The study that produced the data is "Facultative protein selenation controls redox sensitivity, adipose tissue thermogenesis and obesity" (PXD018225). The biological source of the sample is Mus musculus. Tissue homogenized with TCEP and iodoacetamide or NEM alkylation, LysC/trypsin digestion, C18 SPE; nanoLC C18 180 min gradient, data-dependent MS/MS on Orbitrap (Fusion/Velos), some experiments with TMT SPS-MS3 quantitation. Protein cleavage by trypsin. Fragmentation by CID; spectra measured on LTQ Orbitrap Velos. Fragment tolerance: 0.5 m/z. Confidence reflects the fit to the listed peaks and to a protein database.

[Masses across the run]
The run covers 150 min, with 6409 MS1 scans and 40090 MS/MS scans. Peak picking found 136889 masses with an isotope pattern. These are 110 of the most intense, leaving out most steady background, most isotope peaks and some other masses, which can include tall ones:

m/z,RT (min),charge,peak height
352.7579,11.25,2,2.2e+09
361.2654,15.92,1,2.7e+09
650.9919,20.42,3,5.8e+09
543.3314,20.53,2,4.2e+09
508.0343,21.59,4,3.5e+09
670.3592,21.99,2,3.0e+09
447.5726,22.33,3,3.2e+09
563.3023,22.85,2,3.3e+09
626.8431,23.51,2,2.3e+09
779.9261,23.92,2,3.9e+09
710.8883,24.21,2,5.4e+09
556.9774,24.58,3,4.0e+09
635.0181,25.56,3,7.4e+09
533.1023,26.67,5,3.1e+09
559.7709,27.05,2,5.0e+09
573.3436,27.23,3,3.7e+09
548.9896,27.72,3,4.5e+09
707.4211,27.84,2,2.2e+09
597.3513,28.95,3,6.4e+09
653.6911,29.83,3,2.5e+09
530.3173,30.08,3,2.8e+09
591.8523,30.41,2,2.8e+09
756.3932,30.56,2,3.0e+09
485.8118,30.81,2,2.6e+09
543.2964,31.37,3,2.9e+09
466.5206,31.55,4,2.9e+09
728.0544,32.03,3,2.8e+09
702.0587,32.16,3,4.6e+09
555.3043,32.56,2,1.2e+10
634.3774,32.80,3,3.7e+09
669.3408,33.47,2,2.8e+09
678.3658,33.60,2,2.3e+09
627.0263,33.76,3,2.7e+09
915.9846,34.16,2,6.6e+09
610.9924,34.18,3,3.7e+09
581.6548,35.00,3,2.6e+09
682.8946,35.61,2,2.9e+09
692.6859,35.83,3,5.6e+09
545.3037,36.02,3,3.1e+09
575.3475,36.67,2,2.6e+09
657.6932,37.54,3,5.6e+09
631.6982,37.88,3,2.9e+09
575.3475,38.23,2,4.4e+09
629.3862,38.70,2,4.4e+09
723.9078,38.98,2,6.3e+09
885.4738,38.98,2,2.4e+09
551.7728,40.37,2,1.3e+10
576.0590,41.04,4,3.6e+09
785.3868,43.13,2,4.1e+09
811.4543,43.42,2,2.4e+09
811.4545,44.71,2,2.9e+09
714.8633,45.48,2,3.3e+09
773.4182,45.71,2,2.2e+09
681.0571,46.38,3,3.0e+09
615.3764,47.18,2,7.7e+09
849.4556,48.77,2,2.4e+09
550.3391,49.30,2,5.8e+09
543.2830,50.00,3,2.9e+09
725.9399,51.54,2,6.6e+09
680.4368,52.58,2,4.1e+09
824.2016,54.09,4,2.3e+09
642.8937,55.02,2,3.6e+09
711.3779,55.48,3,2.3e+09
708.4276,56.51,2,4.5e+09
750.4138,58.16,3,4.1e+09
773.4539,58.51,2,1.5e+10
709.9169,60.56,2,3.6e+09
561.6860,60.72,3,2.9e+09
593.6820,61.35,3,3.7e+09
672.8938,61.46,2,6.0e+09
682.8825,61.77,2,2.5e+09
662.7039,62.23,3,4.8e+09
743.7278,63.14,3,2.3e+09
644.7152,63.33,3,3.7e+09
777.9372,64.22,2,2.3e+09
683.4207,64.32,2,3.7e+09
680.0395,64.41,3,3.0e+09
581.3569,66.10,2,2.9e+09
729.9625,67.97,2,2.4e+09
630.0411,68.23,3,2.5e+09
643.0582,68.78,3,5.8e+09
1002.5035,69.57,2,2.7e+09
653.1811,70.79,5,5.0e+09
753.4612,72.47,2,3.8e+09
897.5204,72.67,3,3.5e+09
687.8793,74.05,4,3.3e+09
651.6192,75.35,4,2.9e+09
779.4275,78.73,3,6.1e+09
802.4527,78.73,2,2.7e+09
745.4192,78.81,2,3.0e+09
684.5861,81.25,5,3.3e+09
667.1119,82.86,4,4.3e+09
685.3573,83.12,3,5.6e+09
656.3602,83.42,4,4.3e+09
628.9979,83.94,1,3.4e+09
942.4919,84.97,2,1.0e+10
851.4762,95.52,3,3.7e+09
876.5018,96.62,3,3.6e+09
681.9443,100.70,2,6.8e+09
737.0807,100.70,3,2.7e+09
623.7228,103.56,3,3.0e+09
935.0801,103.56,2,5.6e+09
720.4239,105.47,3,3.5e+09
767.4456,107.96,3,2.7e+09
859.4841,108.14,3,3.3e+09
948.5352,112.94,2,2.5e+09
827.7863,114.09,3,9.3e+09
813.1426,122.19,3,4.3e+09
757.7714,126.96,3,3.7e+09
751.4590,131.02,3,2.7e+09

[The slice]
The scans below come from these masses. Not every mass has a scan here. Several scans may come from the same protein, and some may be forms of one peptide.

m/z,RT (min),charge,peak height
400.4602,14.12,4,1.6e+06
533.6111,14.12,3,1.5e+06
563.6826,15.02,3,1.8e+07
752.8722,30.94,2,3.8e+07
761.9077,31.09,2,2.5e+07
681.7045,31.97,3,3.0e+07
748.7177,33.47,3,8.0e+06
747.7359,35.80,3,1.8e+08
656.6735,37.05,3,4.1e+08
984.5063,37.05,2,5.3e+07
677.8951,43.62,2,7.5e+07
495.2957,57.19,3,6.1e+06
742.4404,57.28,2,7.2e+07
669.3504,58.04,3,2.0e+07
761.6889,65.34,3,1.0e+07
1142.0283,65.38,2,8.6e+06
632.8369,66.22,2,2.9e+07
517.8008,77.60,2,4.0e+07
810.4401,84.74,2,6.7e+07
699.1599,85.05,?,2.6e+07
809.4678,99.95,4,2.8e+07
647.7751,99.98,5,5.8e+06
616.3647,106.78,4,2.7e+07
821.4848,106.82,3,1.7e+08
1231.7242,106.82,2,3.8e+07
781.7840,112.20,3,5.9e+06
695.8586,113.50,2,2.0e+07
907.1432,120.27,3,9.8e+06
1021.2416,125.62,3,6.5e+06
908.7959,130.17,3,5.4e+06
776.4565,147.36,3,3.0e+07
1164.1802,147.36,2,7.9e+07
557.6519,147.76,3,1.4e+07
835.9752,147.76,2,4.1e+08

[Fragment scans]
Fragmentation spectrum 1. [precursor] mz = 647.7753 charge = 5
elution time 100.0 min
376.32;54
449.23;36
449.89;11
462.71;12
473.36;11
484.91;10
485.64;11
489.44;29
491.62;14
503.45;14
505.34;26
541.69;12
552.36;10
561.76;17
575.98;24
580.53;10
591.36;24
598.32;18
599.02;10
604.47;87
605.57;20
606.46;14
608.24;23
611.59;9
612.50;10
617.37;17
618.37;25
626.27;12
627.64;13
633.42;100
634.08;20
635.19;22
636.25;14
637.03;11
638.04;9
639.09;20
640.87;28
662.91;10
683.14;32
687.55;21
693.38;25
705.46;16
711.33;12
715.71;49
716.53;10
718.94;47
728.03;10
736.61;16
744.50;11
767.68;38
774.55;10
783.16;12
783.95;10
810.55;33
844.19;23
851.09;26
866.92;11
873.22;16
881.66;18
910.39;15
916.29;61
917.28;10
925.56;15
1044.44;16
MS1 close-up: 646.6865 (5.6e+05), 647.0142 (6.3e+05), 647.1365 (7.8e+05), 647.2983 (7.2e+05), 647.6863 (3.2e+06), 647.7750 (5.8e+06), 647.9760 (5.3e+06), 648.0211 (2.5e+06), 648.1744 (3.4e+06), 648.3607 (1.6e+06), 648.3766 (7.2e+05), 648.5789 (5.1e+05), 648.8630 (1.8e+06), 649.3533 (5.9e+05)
Peak identities: 916.29 (b17+++) | 376.32 (y1) | 767.68 (b13+++ or y9++) | 810.55 (b14+++) | 489.44 (y2) | 851.09 (b10++) | 618.37 (y3) | 705.46 (y4) | 925.56 (y11++ or b4-NH3)
Potential peptides:
* [+229.1629]-LK[+229.1629]ELESQVSC[+125.0477]LEK[+229.1629]ETSELK[+229.1629] (98%)
From: Ribosome-binding protein 1 (Rrbp1, Q99PL5)

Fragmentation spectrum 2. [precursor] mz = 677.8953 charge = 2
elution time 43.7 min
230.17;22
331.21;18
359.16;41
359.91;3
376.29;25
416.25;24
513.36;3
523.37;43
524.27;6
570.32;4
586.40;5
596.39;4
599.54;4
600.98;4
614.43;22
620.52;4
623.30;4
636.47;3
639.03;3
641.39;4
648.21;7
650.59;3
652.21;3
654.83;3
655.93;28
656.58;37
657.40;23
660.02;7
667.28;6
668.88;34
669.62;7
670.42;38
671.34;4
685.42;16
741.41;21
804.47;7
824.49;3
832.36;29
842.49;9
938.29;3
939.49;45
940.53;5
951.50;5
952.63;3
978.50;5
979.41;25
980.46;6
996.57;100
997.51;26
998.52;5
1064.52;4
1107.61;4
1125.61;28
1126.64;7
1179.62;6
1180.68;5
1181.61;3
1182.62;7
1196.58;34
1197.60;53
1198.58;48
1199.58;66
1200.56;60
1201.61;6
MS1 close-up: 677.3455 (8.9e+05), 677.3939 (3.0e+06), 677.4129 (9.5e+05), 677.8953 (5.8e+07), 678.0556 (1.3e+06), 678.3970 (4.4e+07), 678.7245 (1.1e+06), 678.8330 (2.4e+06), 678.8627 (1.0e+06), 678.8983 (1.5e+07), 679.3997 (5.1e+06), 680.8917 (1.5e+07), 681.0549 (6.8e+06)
Peak identities: 996.57 (y7) | 939.49 (y6) | 523.37 (y2) | 359.16 (b1) | 670.42 (y3) | 668.88 (precursor-H2O++) | 832.36 (b6) | 997.51 (y7 isotope) | 376.29 (y1) | 979.41 (b7) | 416.25 (b2) | 614.43 (b4) | 741.41 (y4) | 331.21 (a1) | 685.42 (b5) | 842.49 (y5) | 804.47 (a6) | 667.28 (b5-H2O) | 524.27 (y2 isotope) | 980.46 (b7 isotope) | 951.50 (a7) | 978.50 (y7-H2O) | 940.53 (y6 isotope) | 586.40 (a4) | 596.39 (b4-H2O) | 671.34 (y3 isotope) | 824.49 (y5-H2O) | 513.36 (b3)
Potential peptides:
* [+229.1629]-EGPTAFFK[+229.1629] (99%)
From: Mitochondrial brown fat uncoupling protein 1 (Ucp1, P12242)

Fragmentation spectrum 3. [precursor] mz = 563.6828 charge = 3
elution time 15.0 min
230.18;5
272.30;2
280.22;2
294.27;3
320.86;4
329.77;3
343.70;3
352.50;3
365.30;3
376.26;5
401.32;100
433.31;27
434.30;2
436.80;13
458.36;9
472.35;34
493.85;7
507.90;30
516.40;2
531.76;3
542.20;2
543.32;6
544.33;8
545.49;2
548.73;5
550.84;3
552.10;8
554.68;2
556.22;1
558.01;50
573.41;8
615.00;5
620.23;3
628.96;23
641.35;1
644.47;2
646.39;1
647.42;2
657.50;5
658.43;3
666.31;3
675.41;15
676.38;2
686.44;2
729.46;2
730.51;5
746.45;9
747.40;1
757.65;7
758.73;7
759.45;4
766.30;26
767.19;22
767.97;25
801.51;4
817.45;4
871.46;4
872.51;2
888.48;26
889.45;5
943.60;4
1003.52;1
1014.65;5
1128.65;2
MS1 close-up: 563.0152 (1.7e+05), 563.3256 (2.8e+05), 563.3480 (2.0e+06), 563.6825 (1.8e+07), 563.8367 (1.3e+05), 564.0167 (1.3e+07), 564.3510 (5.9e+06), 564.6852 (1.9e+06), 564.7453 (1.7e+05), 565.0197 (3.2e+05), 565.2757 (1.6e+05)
Peak identities: 401.32 (b3++) | 558.01 (precursor-H2O+++) | 472.35 (b5++) | 507.90 (b6++) | 433.31 (y2) | 888.48 (y7) | 628.96 (b8++) | 675.41 (y4) | 436.80 (b4++) | 746.45 (y5) | 544.33 (y3-NH3) | 376.26 (y1) | 1014.65 (b6) | 889.45 (y7 isotope) | 817.45 (y6) | 943.60 (b5) | 871.46 (y7-NH3) | 801.51 (b3) | 294.27 (b1++) | 686.44 (b2) | 434.30 (y2 isotope) | 545.49 (y3-NH3 isotope) | 676.38 (y4 isotope) | 1128.65 (b7) | 747.40 (y5 isotope) | 1003.52 (y8)
Potential peptides:
* [+229.1629]-K[+229.1629]VDAAANQGK[+229.1629] (99%)
From: Ribosome-binding protein 1 (Rrbp1, Q99PL5)

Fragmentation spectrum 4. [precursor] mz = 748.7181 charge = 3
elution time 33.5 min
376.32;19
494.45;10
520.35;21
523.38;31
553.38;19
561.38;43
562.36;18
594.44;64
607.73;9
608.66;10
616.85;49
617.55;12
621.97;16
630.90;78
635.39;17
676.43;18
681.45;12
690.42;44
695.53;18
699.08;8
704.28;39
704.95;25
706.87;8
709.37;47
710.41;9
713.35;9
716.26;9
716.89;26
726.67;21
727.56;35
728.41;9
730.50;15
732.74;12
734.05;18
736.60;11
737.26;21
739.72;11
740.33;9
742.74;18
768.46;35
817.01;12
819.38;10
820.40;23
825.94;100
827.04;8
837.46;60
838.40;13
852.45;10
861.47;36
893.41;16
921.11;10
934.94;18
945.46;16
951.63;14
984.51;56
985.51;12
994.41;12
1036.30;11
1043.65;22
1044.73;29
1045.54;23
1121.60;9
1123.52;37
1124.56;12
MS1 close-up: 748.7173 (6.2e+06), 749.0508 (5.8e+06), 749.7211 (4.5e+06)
Peak identities: 825.94 (b11++) | 630.90 (b8++) | 594.44 (y3) | 837.46 (y5) | 984.51 (y6) | 709.37 (y4) | 561.38 (y7++) | 704.28 (b9++) | 1123.52 (b7) | 861.47 (b12++) | 768.46 (b10++) | 523.38 (y2) | 820.40 (y5-NH3) | 376.32 (y1) | 676.43 (y9++) | 934.94 (b13++) | 695.53 (b9-H2O++) | 742.74 (precursor-H2O+++) | 893.41 (b5) | 621.97 (b8-H2O++) | 951.63 (y13++) | 838.40 (y5 isotope) | 817.01 (b11-H2O++) | 1124.56 (b7 isotope) | 994.41 (b6) | 985.51 (y6 isotope) | 1121.60 (y7) | 710.41 (y4 isotope)
Potential peptides:
* [+229.1629]-LC[+125.0477]QGHTEHFQDAFK[+229.1629] (99%)
From: Y+L amino acid transporter 2 (Slc7a6, Q8BGK6)

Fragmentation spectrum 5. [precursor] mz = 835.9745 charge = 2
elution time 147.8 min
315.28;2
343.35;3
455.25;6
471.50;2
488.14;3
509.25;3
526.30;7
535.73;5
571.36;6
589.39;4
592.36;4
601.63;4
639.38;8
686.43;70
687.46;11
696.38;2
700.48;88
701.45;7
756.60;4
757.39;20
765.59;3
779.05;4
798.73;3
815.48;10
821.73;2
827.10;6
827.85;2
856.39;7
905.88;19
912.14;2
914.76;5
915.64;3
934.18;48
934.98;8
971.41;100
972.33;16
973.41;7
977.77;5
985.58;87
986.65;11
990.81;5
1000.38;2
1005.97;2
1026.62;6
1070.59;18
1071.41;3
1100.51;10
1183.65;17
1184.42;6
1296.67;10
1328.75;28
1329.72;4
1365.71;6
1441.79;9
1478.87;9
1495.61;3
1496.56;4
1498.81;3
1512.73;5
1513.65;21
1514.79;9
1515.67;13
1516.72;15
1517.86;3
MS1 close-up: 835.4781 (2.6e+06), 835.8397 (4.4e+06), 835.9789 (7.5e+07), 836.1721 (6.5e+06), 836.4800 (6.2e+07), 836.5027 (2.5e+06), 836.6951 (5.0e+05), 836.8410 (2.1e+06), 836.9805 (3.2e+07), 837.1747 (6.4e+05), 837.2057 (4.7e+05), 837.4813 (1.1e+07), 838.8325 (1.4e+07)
Peak identities: 971.41 (b6) | 700.48 (y6) | 985.58 (y9) | 686.43 (b3) | 1328.75 (y11) | 757.39 (b4) | 1070.59 (b7) | 1183.65 (b8) | 972.33 (b6 isotope) | 687.46 (b3 isotope) | 986.65 (y9 isotope) | 1100.51 (y10) | 1296.67 (b9) | 815.48 (y7) | 1478.87 (b11-H2O) | 856.39 (b5) | 701.45 (y6 isotope) | 827.10 (precursor-H2O++) | 571.36 (b2) | 1365.71 (b10-H2O) | 1329.72 (y11 isotope) | 1071.41 (b7 isotope) | 343.35 (b1) | 315.28 (a1)
Potential peptides:
* [+229.1629]-LC[+125.0477]DAVDVLLSLR (99%)
From: Lanosterol synthase (Lss, Q8BLN5)

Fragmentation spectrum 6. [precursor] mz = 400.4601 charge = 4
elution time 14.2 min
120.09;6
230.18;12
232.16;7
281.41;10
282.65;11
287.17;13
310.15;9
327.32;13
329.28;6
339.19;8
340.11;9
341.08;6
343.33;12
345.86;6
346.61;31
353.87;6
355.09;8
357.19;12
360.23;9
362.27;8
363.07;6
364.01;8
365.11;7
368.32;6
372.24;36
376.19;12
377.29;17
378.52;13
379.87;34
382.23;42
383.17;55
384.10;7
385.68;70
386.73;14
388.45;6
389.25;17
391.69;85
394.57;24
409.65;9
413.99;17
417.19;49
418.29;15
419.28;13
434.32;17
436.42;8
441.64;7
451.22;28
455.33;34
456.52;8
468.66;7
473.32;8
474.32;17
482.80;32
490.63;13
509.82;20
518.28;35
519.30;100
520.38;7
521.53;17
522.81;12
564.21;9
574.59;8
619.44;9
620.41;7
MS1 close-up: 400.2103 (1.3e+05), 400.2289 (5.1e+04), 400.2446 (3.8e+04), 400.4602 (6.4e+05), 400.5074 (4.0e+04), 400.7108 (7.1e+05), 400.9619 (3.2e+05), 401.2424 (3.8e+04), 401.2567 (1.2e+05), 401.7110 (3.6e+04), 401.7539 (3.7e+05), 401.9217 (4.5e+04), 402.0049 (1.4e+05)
Peak identities: 519.30 (y10++) | 417.19 (y4) | 518.28 (b8++) | 455.33 (y8++) | 482.80 (b7++) | 346.61 (y10+++) | 377.29 (b1) | 434.32 (b2) | 418.29 (y4 isotope) | 619.44 (b4) | 360.23 (y3) | 564.21 (y5) | 232.16 (y2) | 120.09 (imm(F))
Potential peptides:
* [+229.1629]-FGQGAHHAFGQGR (99%)
From: Suprabasin (Sbsn, Q8CIT9)

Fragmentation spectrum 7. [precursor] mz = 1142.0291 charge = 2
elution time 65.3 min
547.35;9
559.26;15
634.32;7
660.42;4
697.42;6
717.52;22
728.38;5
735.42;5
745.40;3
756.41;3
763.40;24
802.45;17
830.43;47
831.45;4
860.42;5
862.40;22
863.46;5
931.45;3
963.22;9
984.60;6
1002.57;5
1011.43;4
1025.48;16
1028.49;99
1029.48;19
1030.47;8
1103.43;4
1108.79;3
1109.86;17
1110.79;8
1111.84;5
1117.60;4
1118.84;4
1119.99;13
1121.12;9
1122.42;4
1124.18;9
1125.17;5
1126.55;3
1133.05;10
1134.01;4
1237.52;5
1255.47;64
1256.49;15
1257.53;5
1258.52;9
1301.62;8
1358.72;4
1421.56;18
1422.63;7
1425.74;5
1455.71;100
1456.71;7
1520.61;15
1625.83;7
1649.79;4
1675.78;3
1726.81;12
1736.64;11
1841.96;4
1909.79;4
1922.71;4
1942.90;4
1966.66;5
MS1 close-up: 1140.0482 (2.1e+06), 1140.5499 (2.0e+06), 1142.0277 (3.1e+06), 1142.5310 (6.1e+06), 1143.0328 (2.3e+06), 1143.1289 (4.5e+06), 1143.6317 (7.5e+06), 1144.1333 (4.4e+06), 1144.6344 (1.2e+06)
Peak identities: 1028.49 (y8) | 1255.47 (b9) | 763.40 (b5) | 862.40 (b6) | 1029.48 (y8 isotope) | 1421.56 (y11) | 1025.48 (b7) | 1256.49 (b9 isotope) | 1520.61 (y12) | 1736.64 (y14) | 1133.05 (precursor-H2O++) | 547.35 (b3) | 1258.52 (y10) | 634.32 (b4) | 1422.63 (y11 isotope) | 1237.52 (b9-H2O) | 735.42 (a5) | 863.46 (b6 isotope) | 1922.71 (b15) | 1011.43 (y8-NH3) | 1122.42 (b8-H2O) | 1649.79 (y13) | 756.41 (y5) | 1126.55 (y9-NH3) | 745.40 (b5-H2O)
Potential peptides:
* [+229.1629]-STESEVYDDGTNTFFWR (99%)
From: Phosphatidylserine synthase 2 (Ptdss2, Q9Z1X2)

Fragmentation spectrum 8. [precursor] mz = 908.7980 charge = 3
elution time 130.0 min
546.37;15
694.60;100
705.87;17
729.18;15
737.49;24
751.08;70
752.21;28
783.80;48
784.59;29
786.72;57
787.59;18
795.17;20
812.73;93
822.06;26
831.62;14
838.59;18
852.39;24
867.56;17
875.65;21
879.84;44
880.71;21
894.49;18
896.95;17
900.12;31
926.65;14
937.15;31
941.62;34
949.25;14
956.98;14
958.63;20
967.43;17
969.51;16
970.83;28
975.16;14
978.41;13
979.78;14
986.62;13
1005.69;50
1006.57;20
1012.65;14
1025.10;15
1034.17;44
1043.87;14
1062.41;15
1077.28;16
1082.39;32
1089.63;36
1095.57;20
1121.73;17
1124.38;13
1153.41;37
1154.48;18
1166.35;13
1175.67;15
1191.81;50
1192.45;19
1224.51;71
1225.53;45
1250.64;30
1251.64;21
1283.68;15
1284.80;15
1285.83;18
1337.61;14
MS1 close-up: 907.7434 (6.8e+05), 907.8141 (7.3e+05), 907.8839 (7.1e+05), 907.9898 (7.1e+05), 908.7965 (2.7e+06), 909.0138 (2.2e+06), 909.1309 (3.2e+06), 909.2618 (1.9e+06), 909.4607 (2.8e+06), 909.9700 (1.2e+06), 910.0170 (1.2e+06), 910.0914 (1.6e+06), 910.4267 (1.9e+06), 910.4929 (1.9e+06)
Peak identities: 694.60 (b9++) | 1224.51 (y8) | 751.08 (b10++) | 786.72 (b11++) | 1005.69 (y14++) | 1225.53 (y8 isotope) | 879.84 (b13++) | 1153.41 (y7) | 1082.39 (y6) | 937.15 (b14++) | 1250.64 (b8) | 822.06 (b12++) | 852.39 (y4) | 1251.64 (b8 isotope) | 1154.48 (y7 isotope) | 967.43 (y5) | 1337.61 (y9) | 1124.38 (b16++)
Potential peptides:
* [+229.1629]-WAVQMLYEHIAADDC[+125.0477]FTK[+229.1629] (99%)
From: Lanosterol synthase (Lss, Q8BLN5)

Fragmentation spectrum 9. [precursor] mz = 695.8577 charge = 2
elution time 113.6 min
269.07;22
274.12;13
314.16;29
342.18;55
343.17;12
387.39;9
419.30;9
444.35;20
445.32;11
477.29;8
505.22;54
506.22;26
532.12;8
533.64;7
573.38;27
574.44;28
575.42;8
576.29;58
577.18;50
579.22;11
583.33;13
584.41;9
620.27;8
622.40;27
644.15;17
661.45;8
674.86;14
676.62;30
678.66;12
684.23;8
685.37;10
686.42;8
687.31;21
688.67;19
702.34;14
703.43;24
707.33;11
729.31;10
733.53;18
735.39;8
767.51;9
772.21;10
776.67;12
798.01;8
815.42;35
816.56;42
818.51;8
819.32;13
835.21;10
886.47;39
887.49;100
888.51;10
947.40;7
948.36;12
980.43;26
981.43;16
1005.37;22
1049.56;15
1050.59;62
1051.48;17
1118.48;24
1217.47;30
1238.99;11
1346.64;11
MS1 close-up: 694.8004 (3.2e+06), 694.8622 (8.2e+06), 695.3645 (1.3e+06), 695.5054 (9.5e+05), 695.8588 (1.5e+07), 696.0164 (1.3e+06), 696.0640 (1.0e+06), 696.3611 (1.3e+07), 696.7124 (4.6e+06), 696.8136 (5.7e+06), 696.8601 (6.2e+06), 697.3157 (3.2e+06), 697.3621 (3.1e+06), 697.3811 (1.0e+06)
Peak identities: 576.29 (b4) | 342.18 (b2) | 505.22 (b3) | 886.47 (y8) | 815.42 (y7) | 314.16 (a2) | 573.38 (y5) | 444.35 (y4) | 1049.56 (y9) | 702.34 (y6) | 274.12 (y2) | 685.37 (y6-NH3) | 387.39 (y3) | 661.45 (a5) | 477.29 (a3) | 818.51 (b6) | 947.40 (b7)
Potential peptides:
* C[+125.0477]LYALEEGIVR (99%)
From: Large ribosomal subunit protein bL27m (Mrpl27, Q99N92)

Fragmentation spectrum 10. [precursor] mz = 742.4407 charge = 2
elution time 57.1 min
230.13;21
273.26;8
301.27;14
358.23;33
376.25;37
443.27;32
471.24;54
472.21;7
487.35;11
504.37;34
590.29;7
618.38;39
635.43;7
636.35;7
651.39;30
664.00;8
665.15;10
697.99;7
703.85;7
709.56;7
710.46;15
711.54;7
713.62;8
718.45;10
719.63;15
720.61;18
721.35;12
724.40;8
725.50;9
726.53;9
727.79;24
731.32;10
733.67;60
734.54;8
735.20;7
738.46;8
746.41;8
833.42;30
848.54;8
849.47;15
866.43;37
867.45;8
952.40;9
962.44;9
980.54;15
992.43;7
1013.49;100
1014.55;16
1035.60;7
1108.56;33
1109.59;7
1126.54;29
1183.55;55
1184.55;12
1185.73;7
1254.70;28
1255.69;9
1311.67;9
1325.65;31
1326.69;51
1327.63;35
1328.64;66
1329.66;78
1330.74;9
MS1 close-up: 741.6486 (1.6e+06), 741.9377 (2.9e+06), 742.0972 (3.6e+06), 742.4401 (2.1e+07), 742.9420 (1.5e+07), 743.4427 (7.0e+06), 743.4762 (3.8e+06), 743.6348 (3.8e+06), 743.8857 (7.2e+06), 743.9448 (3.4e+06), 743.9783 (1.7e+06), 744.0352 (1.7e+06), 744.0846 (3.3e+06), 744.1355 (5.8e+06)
Peak identities: 1013.49 (y6) | 733.67 (precursor-H2O++) | 1183.55 (y8) | 471.24 (b3) | 618.38 (b4) | 376.25 (y1) | 866.43 (y5) | 504.37 (y2) | 1108.56 (b8) | 358.23 (b2) | 443.27 (a3) | 651.39 (y3) | 833.42 (b6) | 1126.54 (y7) | 1014.55 (y6 isotope) | 849.47 (y5-NH3) | 980.54 (b7) | 301.27 (b1) | 1184.55 (y8 isotope) | 721.35 (y4-NH3) | 487.35 (y2-NH3) | 718.45 (a5) | 962.44 (b7-H2O) | 867.45 (y5 isotope) | 738.46 (y4) | 273.26 (a1) | 848.54 (y5-H2O) | 746.41 (b5) | 590.29 (a4) | 472.21 (b3 isotope)
Potential peptides:
* [+229.1629]-AGIFQSFQK[+229.1629] (99%)
From: Probable ATP-dependent RNA helicase DDX28 (Ddx28, Q9CWT6)

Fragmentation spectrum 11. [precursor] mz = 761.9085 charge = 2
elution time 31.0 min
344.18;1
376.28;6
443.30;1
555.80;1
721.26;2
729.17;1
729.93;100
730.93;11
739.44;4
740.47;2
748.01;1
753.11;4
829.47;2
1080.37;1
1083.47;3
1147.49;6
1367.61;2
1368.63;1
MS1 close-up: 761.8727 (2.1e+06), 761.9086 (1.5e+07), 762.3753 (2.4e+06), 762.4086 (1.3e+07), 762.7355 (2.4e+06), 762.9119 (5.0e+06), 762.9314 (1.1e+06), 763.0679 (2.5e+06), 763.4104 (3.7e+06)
Peak identities: 1147.49 (b7) | 376.28 (y1) | 739.44 (y4) | 753.11 (precursor-H2O++) | 721.26 (y4-H2O) | 740.47 (y4 isotope) | 344.18 (b1) | 443.30 (b2)
Potential peptides:
* [+229.1629]-NVC[+125.0477]LM[+15.9949]TDK[+229.1629] (90%)
From: Hydroxyacid-oxoacid transhydrogenase, mitochondrial (Adhfe1, Q8R0N6)

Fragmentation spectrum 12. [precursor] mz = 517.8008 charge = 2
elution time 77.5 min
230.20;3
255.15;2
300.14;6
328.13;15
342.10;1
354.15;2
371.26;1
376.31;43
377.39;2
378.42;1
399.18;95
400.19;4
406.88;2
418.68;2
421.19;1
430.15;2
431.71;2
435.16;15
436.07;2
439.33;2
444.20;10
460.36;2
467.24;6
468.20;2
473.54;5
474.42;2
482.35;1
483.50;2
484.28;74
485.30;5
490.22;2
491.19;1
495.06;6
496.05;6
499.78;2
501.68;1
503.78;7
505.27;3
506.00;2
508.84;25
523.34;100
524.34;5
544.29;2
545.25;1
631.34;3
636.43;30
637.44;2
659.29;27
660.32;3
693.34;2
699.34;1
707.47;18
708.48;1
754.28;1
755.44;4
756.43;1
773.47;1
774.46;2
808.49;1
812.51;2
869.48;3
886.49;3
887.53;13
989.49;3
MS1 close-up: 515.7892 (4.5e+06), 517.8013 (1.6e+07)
Peak identities: none
Potential peptides: unidentified

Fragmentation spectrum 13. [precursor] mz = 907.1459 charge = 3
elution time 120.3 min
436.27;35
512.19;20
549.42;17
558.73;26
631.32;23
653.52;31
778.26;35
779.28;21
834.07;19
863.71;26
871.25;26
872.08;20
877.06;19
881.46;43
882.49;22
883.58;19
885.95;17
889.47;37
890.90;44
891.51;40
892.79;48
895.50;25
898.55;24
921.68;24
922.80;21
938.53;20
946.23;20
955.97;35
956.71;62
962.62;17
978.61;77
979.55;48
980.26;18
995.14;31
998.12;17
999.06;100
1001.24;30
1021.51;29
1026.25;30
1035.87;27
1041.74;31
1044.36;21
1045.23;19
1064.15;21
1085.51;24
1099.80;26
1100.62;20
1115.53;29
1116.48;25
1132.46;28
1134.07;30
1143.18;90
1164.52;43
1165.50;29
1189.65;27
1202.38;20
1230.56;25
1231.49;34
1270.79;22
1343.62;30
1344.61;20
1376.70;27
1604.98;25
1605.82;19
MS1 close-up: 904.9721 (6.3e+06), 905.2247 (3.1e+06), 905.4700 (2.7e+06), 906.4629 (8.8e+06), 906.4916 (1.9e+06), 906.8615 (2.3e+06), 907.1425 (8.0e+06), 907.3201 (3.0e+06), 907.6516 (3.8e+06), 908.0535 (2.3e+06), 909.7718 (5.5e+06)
Peak identities: 978.61 (y8 or b6) | 1164.52 (b8) | 881.46 (b5) | 891.51 (y7) | 436.27 (y3) | 778.26 (y6) | 653.52 (b4) | 1343.62 (y11) | 1165.50 (b8 isotope) | 1115.53 (y9) | 1132.46 (y19++) | 1035.87 (b16++) | 1376.70 (b10) | 1230.56 (y10) | 1604.98 (b12) | 1116.48 (y9 isotope) | 1085.51 (b17++) | 882.49 (b5 isotope) | 779.28 (y6 isotope) | 1344.61 (y11 isotope) | 1605.82 (b12 isotope) | 962.62 (b15-H2O++)
Potential peptides:
* [+229.1629]-INPVC[+125.0477]PADLVIDHSIQVDFNR (99%)
From: Cytoplasmic aconitate hydratase (Aco1, P28271)

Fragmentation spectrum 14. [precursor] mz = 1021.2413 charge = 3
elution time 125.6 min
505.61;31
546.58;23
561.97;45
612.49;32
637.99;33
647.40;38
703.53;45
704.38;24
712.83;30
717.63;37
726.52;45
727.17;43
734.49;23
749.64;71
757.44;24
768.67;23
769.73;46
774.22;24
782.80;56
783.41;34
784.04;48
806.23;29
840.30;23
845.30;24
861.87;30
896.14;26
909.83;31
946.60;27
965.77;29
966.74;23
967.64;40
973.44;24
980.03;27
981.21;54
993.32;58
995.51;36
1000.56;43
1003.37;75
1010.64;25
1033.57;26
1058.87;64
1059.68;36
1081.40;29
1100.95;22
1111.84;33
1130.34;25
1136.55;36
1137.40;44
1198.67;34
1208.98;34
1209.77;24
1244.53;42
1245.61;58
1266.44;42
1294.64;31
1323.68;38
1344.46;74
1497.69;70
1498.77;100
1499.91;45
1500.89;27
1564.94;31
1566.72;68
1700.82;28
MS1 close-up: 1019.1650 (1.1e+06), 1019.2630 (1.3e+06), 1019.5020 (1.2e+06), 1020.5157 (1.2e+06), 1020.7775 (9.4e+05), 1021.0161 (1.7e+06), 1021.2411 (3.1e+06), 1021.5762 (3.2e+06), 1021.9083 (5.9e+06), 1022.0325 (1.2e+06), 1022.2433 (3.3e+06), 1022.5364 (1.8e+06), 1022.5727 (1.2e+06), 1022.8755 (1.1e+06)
Peak identities: 749.64 (y13++) | 1497.69 (y13) | 1058.87 (b17++) | 726.52 (b10++) | 561.97 (b8++) | 1244.53 (y10) | 1208.98 (b20++) | 612.49 (b9++) | 909.83 (b14++) | 505.61 (b7++) | 1564.94 (b11) | 1294.64 (b22++) | 806.23 (y14++) | 1700.82 (b13-H2O) | 946.60 (y7) | 757.44 (y5-NH3) | 845.30 (y6) | 1100.95 (y18++)
Potential peptides:
* [+229.1629]-GVPLEHFITC[+125.0477]IPGVNIATAQNGVK[+229.1629] (99%)
From: Meiosis regulator and mRNA stability factor 1 (Marf1, Q8BJ34)

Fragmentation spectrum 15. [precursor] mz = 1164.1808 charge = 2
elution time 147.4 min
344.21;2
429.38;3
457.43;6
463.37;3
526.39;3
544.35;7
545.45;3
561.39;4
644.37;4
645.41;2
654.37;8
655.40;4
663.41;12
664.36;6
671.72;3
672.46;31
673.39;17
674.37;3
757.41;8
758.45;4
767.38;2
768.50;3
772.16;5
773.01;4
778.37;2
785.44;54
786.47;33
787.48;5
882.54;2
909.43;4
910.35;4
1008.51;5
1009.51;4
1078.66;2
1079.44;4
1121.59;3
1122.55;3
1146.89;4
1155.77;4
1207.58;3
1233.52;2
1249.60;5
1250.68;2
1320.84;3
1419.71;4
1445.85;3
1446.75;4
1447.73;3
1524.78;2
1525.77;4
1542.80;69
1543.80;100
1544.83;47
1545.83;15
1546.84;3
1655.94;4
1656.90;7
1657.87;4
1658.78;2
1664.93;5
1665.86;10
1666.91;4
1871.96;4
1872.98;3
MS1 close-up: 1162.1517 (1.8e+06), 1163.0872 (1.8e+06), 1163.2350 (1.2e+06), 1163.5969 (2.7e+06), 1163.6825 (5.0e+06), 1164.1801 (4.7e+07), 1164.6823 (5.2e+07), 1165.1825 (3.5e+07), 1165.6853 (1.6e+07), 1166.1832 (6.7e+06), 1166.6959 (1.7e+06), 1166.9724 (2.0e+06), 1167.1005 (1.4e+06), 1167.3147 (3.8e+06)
Peak identities: 1542.80 (y12) | 785.44 (b5) | 786.47 (b5 isotope) | 672.46 (b4) | 673.39 (b4 isotope) | 663.41 (y4) | 654.37 (b4-H2O) | 757.41 (a5) | 544.35 (b3) | 457.43 (b2) | 664.36 (y4 isotope) | 1008.51 (y7) | 1249.60 (y9) | 772.16 (y12++) | 1664.93 (b13) | 1009.51 (y7 isotope) | 909.43 (y6) | 1655.94 (y13) | 644.37 (a4) | 561.39 (y8++) | 1525.77 (y12-NH3) | 526.39 (b3-H2O) | 1445.85 (y11) | 463.37 (y2) | 768.50 (b5-NH3) | 1121.59 (y8) | 429.38 (a2) | 545.45 (b3 isotope) | 344.21 (b1) | 767.38 (b5-H2O) | 1524.78 (y12-H2O) | 882.54 (b6) | 1250.68 (y9 isotope) | 778.37 (y5) | 1078.66 (b8)
Potential peptides:
* [+229.1629]-NLSQLPPVQIVMDSLSK[+229.1629] (99%)
From: Hydroxyacid-oxoacid transhydrogenase, mitochondrial (Adhfe1, Q8R0N6)

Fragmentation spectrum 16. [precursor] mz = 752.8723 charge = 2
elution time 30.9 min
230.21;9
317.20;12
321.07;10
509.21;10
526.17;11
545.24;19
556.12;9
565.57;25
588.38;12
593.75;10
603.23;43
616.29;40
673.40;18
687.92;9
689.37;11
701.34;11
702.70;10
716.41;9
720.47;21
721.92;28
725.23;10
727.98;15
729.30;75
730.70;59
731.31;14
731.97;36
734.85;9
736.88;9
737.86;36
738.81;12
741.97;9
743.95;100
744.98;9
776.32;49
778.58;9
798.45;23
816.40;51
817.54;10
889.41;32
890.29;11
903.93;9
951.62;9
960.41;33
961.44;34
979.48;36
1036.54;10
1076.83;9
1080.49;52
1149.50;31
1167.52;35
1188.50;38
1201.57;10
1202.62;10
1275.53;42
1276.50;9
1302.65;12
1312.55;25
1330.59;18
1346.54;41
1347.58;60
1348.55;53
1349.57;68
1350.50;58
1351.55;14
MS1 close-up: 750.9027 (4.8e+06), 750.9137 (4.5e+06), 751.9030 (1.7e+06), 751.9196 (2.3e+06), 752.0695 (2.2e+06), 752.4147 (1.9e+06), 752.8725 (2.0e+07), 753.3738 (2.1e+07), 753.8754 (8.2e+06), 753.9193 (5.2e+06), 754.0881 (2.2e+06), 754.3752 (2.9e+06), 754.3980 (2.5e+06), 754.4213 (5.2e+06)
Peak identities: 743.95 (precursor-H2O++) | 729.30 (b4) | 1080.49 (b7) | 816.40 (b5) | 776.32 (y6) | 616.29 (b3) | 1188.50 (y9) | 979.48 (b6) | 1167.52 (b8) | 961.44 (b6-H2O) | 960.41 (y8) | 889.41 (y7) | 1149.50 (b8-H2O) | 1312.55 (b9-H2O) | 798.45 (b5-H2O) | 545.24 (b2) | 1330.59 (b9) | 317.20 (b1) | 588.38 (a3) | 890.29 (y7 isotope) | 701.34 (a4) | 526.17 (y4) | 689.37 (y5) | 509.21 (y4-NH3) | 817.54 (b5 isotope) | 321.07 (y2-NH3)
Potential peptides:
* [+229.1629]-SC[+125.0477]AISYTSYR (99%)
From: Lanosterol synthase (Lss, Q8BLN5)

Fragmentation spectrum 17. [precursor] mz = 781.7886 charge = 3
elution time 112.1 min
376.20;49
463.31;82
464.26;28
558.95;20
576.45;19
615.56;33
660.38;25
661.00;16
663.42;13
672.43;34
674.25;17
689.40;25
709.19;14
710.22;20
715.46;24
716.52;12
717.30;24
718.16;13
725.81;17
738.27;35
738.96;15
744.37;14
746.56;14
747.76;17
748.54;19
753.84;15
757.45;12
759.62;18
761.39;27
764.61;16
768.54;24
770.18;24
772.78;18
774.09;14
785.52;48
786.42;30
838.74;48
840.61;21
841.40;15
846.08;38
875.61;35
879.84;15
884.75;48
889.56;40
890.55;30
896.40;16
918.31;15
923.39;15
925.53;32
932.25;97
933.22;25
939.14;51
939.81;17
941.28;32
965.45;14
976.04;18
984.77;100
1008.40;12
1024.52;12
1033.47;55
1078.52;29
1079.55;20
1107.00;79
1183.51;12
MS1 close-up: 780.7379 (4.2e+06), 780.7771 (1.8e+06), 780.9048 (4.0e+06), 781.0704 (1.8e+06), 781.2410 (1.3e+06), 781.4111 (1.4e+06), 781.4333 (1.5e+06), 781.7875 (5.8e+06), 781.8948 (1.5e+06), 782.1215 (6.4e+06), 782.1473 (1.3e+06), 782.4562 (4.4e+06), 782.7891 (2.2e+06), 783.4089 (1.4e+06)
Against scan 15, this peptide measures about 16.00 Da heavier. Recurring here: scan 15's b4, b5, y2 and y4. Moved by the same mass: that scan's y6 to 925.53, y7 to 1024.52.
Peak identities: 984.77 (b16++) | 932.25 (b15-H2O++) | 463.31 (y2) | 376.20 (y1) | 884.75 (b14++) | 785.52 (b5) | 875.61 (b14-H2O++) | 672.43 (b4) | 925.53 (y6) | 941.28 (b15++) | 786.42 (b5 isotope) | 464.26 (y2 isotope) | 660.38 (b10++) | 710.22 (b11++) | 576.45 (y3) | 663.42 (y4) | 757.45 (a5) | 1024.52 (y7)
Potential peptides:
* [+229.1629]-NLSQLPPVQIVM[+15.9949]DSLSK[+229.1629] (99%)
From: Hydroxyacid-oxoacid transhydrogenase, mitochondrial (Adhfe1, Q8R0N6)

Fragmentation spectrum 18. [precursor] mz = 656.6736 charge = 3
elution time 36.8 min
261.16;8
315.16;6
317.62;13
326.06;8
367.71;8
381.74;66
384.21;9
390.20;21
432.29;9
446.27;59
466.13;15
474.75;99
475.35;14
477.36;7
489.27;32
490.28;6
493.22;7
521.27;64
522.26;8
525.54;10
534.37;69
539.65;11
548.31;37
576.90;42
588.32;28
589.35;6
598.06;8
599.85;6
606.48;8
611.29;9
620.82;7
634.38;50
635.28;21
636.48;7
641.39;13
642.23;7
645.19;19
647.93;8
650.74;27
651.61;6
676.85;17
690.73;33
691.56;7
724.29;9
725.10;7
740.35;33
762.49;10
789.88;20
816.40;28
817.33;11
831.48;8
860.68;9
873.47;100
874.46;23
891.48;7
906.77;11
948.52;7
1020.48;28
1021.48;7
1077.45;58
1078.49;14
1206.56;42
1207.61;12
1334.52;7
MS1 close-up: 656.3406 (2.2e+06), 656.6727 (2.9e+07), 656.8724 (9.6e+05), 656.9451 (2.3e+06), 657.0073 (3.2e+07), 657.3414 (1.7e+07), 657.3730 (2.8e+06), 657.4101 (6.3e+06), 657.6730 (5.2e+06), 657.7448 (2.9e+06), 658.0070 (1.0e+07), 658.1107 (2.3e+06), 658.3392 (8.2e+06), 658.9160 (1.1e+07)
Peak identities: 873.47 (y7 or b6-H2O) | 474.75 (b7++) | 381.74 (b5++) | 521.27 (b3) | 446.27 (b6++) | 1077.45 (y9) | 634.38 (b4) | 576.90 (b9++) | 1206.56 (y10) | 548.31 (b8++) | 740.35 (b11++) | 690.73 (b10++) | 489.27 (y4) | 1020.48 (y8) | 816.40 (y6) | 588.32 (y5) | 650.74 (precursor-H2O+++) | 390.20 (y3) | 635.28 (b4 isotope) | 789.88 (b12++) | 1078.49 (y9 isotope) | 317.62 (b4++) | 1207.61 (y10 isotope) | 817.33 (y6 isotope) | 762.49 (b5) | 384.21 (b2) | 724.29 (y12++) | 522.26 (b3 isotope) | 261.16 (b3++) | 831.48 (b13-H2O++) | 606.48 (a4) | 493.22 (a3) | 891.48 (b6) | 1021.48 (y8 isotope) | 948.52 (b7) | 1334.52 (y11) | 490.28 (y4 isotope) | 589.35 (y5 isotope)
Potential peptides:
* [+229.1629]-PGHLQEGFGC[+125.0477]VVTNR (99%)
From: SERPINE1 mRNA-binding protein 1 (Serbp1, Q9CY58)

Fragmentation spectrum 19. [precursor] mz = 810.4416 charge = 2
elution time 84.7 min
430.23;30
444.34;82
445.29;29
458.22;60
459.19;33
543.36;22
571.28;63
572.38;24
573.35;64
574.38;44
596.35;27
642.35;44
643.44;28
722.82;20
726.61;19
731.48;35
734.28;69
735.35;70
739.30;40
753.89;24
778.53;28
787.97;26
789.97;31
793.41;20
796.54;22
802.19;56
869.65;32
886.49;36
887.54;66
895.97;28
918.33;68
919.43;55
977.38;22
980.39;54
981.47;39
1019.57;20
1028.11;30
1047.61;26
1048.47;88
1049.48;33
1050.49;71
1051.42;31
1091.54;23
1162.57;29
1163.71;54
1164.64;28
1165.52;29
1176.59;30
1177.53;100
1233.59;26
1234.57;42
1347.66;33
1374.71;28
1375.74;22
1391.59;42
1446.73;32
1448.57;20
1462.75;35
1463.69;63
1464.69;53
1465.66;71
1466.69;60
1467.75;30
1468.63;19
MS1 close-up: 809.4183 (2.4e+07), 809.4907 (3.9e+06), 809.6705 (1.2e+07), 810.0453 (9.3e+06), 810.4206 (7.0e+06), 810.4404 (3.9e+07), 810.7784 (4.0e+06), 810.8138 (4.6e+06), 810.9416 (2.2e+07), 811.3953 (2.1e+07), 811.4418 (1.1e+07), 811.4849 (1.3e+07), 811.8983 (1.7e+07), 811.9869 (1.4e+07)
Compared with scan 9, this peptide measures about 229.17 Da heavier. Recurring here: scan 9's y4, y5 and y8. Shifted by that mass: scan 9's b2 to 571.28, b3 to 734.28, b6 to 1047.61, b7 to 1176.59.
Peak identities: 444.34 (y4) | 734.28 (b3) | 918.33 (b5) | 573.35 (y5) | 571.28 (b2) | 458.22 (b1) | 886.49 (y8) | 430.23 (a1) | 1176.59 (b7) | 1162.57 (y10) | 445.29 (y4 isotope) | 1233.59 (b8) | 1047.61 (b6) | 572.38 (b2 isotope) | 543.36 (a2) | 1019.57 (a6)
Potential peptides:
* [+229.1629]-C[+125.0477]LYALEEGIVR (99%)
From: Large ribosomal subunit protein bL27m (Mrpl27, Q99N92)

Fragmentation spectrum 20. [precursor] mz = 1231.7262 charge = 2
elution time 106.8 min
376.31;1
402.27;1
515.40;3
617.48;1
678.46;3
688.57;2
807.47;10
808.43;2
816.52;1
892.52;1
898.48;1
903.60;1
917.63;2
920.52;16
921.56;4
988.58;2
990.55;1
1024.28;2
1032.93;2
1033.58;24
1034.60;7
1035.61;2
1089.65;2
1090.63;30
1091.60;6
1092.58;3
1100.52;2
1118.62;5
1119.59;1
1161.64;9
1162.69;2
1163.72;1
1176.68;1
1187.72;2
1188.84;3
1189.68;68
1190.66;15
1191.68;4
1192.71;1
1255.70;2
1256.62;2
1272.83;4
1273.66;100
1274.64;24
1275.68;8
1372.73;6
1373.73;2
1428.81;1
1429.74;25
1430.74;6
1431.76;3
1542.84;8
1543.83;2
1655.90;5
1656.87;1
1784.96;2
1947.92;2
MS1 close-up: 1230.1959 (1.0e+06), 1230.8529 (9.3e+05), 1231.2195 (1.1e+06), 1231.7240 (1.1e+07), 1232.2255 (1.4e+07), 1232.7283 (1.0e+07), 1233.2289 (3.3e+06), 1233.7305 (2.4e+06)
Peak identities: 1273.66 (y10) | 1189.68 (b9) | 1090.63 (b8) | 1429.74 (y12) | 1274.64 (y10 isotope) | 1033.58 (b7) | 920.52 (b6) | 1190.66 (b9 isotope) | 807.47 (b5) | 1161.64 (a9) | 1542.84 (y13) | 1034.60 (b7 isotope) | 1430.74 (y12 isotope) | 1091.60 (b8 isotope) | 1372.73 (y11) | 1655.90 (y14) | 921.56 (b6 isotope) | 678.46 (b4) | 515.40 (b3) | 1784.96 (y15) | 1089.65 (y8) | 988.58 (y7) | 1256.62 (y10-NH3) | 1255.70 (y10-H2O) | 808.43 (b5 isotope) | 917.63 (y6) | 1543.83 (y13 isotope) | 617.48 (y3) | 1656.87 (y14 isotope) | 402.27 (b2) | 816.52 (y5) | 376.31 (y1)
Potential peptides:
* [+229.1629]-TALYELLGVPSTATQAQIK[+229.1629] (99%)
From: DnaJ homolog subfamily C member 30, mitochondrial (Dnajc30, P59041)

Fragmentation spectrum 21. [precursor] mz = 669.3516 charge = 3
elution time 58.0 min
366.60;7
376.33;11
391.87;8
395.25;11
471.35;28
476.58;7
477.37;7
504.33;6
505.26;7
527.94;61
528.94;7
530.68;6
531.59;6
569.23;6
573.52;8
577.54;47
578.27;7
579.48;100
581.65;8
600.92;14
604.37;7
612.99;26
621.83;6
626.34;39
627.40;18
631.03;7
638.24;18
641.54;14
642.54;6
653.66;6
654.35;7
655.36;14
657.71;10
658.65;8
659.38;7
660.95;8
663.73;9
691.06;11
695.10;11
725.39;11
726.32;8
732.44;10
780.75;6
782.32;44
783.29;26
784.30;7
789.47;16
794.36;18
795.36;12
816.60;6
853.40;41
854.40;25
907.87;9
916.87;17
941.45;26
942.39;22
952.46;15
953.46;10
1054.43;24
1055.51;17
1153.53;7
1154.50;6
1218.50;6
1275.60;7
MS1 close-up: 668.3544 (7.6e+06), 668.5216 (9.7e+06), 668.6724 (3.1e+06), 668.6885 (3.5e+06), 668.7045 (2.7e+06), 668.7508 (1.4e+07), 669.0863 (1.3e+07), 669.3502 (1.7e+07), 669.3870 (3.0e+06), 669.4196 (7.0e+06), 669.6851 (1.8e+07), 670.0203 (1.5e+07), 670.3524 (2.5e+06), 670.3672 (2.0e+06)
Peak identities: 527.94 (b8++) | 577.54 (b9++) | 782.32 (y7) | 853.40 (y8) | 626.34 (y5) | 471.35 (b7++) | 941.45 (b7) | 612.99 (b10++) | 783.29 (y7 isotope) | 854.40 (y8 isotope) | 1054.43 (b8) | 627.40 (y5 isotope) | 794.36 (b6) | 916.87 (b16++) | 1055.51 (b8 isotope) | 952.46 (y9) | 655.36 (y12-H2O++) | 641.54 (b11++) | 795.36 (b6 isotope) | 691.06 (b12++) | 725.39 (y6) | 953.46 (y9 isotope) | 391.87 (y7++) | 476.58 (y9++) | 1153.53 (b9) | 569.23 (y4) | 1154.50 (b9 isotope)
Potential peptides:
* [+229.1629]-FSSAGDFLVAGVGQEHR (99%)
From: U3 small nucleolar RNA-interacting protein 2 (Rrp9, Q91WM3)

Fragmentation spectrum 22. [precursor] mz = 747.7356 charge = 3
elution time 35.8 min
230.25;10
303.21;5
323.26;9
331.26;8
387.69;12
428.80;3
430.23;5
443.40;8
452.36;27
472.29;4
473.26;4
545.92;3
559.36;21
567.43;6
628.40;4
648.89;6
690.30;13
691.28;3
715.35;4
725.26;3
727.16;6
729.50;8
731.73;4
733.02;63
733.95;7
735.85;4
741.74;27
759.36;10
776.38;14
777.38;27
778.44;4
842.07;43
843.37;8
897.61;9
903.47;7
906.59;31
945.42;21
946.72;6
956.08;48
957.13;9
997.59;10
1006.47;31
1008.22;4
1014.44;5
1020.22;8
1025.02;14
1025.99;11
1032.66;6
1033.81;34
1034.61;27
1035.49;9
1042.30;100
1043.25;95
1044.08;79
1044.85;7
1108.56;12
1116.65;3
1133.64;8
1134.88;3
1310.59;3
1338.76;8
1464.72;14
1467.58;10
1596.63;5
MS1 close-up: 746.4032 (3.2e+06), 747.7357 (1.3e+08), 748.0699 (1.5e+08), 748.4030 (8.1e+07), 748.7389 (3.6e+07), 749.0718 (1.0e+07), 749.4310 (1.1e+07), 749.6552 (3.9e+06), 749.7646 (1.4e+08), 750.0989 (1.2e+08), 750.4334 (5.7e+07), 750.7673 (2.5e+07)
Peak identities: 733.02 (y10++) | 956.08 (y14++) | 842.07 (y12++) | 1033.81 (b14++) | 906.59 (y13++) | 741.74 (precursor-H2O+++) | 777.38 (b5) | 452.36 (y5++) | 945.42 (b7) | 559.36 (b3) | 1464.72 (y10) | 776.38 (y11++) | 1025.02 (b14-H2O++) | 690.30 (b4) | 387.69 (y4++) | 1108.56 (b8) | 1467.58 (b11) | 759.36 (b5-H2O) | 323.26 (y3++) | 897.61 (y13-H2O++) | 1133.64 (y7) | 331.26 (b1) | 903.47 (y5) | 1032.66 (y6) | 567.43 (y7++) | 648.89 (y8++) | 1014.44 (y6-H2O) | 1596.63 (b12) | 430.23 (b2) | 303.21 (a1) | 473.26 (b7++) | 778.44 (b5 isotope) | 628.40 (y3-NH3) | 725.26 (b11-H2O++) | 691.28 (b4 isotope) | 1116.65 (y7-NH3) | 545.92 (b8-H2O++)
Potential peptides:
* [+229.1629]-TVEMSPAYTEEELK[+229.1629]R (99%)
From: Nucleobindin-1 (Nucb1, Q02819)

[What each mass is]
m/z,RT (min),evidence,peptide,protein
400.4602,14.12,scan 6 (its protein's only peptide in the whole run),[+229.1629]-FGQGAHHAFGQGR,Sbsn (rests on one peptide)
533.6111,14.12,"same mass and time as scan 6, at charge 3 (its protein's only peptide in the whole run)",[+229.1629]-FGQGAHHAFGQGR,Sbsn (rests on one peptide)
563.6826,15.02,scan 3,[+229.1629]-K[+229.1629]VDAAANQGK[+229.1629],Rrbp1
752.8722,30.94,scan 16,[+229.1629]-SC[+125.0477]AISYTSYR,Lss
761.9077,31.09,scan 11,[+229.1629]-NVC[+125.0477]LM[+15.9949]TDK[+229.1629],Adhfe1
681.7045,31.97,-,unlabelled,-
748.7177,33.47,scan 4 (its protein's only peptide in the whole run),[+229.1629]-LC[+125.0477]QGHTEHFQDAFK[+229.1629],Slc7a6 (rests on one peptide)
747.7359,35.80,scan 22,[+229.1629]-TVEMSPAYTEEELK[+229.1629]R,Nucb1
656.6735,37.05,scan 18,[+229.1629]-PGHLQEGFGC[+125.0477]VVTNR,Serbp1
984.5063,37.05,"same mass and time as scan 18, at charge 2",[+229.1629]-PGHLQEGFGC[+125.0477]VVTNR,Serbp1
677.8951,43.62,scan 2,[+229.1629]-EGPTAFFK[+229.1629],Ucp1
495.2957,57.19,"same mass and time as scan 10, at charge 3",[+229.1629]-AGIFQSFQK[+229.1629],Ddx28
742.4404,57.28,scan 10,[+229.1629]-AGIFQSFQK[+229.1629],Ddx28
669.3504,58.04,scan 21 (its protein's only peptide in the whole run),[+229.1629]-FSSAGDFLVAGVGQEHR,Rrp9 (rests on one peptide)
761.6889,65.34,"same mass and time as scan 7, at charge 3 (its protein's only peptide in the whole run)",[+229.1629]-STESEVYDDGTNTFFWR,Ptdss2 (rests on one peptide)
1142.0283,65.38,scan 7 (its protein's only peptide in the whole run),[+229.1629]-STESEVYDDGTNTFFWR,Ptdss2 (rests on one peptide)
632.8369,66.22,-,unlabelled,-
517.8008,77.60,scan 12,unlabelled,-
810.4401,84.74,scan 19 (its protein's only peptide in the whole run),[+229.1629]-C[+125.0477]LYALEEGIVR,Mrpl27 (rests on one peptide)
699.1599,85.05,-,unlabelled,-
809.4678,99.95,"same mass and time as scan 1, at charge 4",[+229.1629]-LK[+229.1629]ELESQVSC[+125.0477]LEK[+229.1629]ETSELK[+229.1629],Rrbp1
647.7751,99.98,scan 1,[+229.1629]-LK[+229.1629]ELESQVSC[+125.0477]LEK[+229.1629]ETSELK[+229.1629],Rrbp1
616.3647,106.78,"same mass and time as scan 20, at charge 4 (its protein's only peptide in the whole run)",[+229.1629]-TALYELLGVPSTATQAQIK[+229.1629],Dnajc30 (rests on one peptide)
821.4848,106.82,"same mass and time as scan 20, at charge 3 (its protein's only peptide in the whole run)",[+229.1629]-TALYELLGVPSTATQAQIK[+229.1629],Dnajc30 (rests on one peptide)
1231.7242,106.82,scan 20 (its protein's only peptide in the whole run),[+229.1629]-TALYELLGVPSTATQAQIK[+229.1629],Dnajc30 (rests on one peptide)
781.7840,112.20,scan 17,[+229.1629]-NLSQLPPVQIVM[+15.9949]DSLSK[+229.1629],Adhfe1
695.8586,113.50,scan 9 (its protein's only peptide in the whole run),C[+125.0477]LYALEEGIVR,Mrpl27 (rests on one peptide)
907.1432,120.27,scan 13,[+229.1629]-INPVC[+125.0477]PADLVIDHSIQVDFNR,Aco1
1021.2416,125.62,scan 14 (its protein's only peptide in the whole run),[+229.1629]-GVPLEHFITC[+125.0477]IPGVNIATAQNGVK[+229.1629],Marf1 (rests on one peptide)
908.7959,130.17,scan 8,[+229.1629]-WAVQMLYEHIAADDC[+125.0477]FTK[+229.1629],Lss
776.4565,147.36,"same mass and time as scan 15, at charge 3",[+229.1629]-NLSQLPPVQIVMDSLSK[+229.1629],Adhfe1
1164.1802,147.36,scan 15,[+229.1629]-NLSQLPPVQIVMDSLSK[+229.1629],Adhfe1
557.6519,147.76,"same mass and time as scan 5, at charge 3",[+229.1629]-LC[+125.0477]DAVDVLLSLR,Lss
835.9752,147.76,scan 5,[+229.1629]-LC[+125.0477]DAVDVLLSLR,Lss

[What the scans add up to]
- Scans 1 and 3: 2 peptides of Ribosome-binding protein 1 (Rrbp1, Q99PL5). These scans cover residues 792-801 and 1189-1207 of its 1605 residues.
- Scans 5, 8 and 16: 3 peptides of Lanosterol synthase (Lss, Q8BLN5). These scans cover residues 315-332, 484-495 and 700-709 of its 733 residues.
- Scans 11, 15 and 17: 2 peptides of Hydroxyacid-oxoacid transhydrogenase, mitochondrial (Adhfe1, Q8R0N6). These scans cover residues 73-97 of its 465 residues.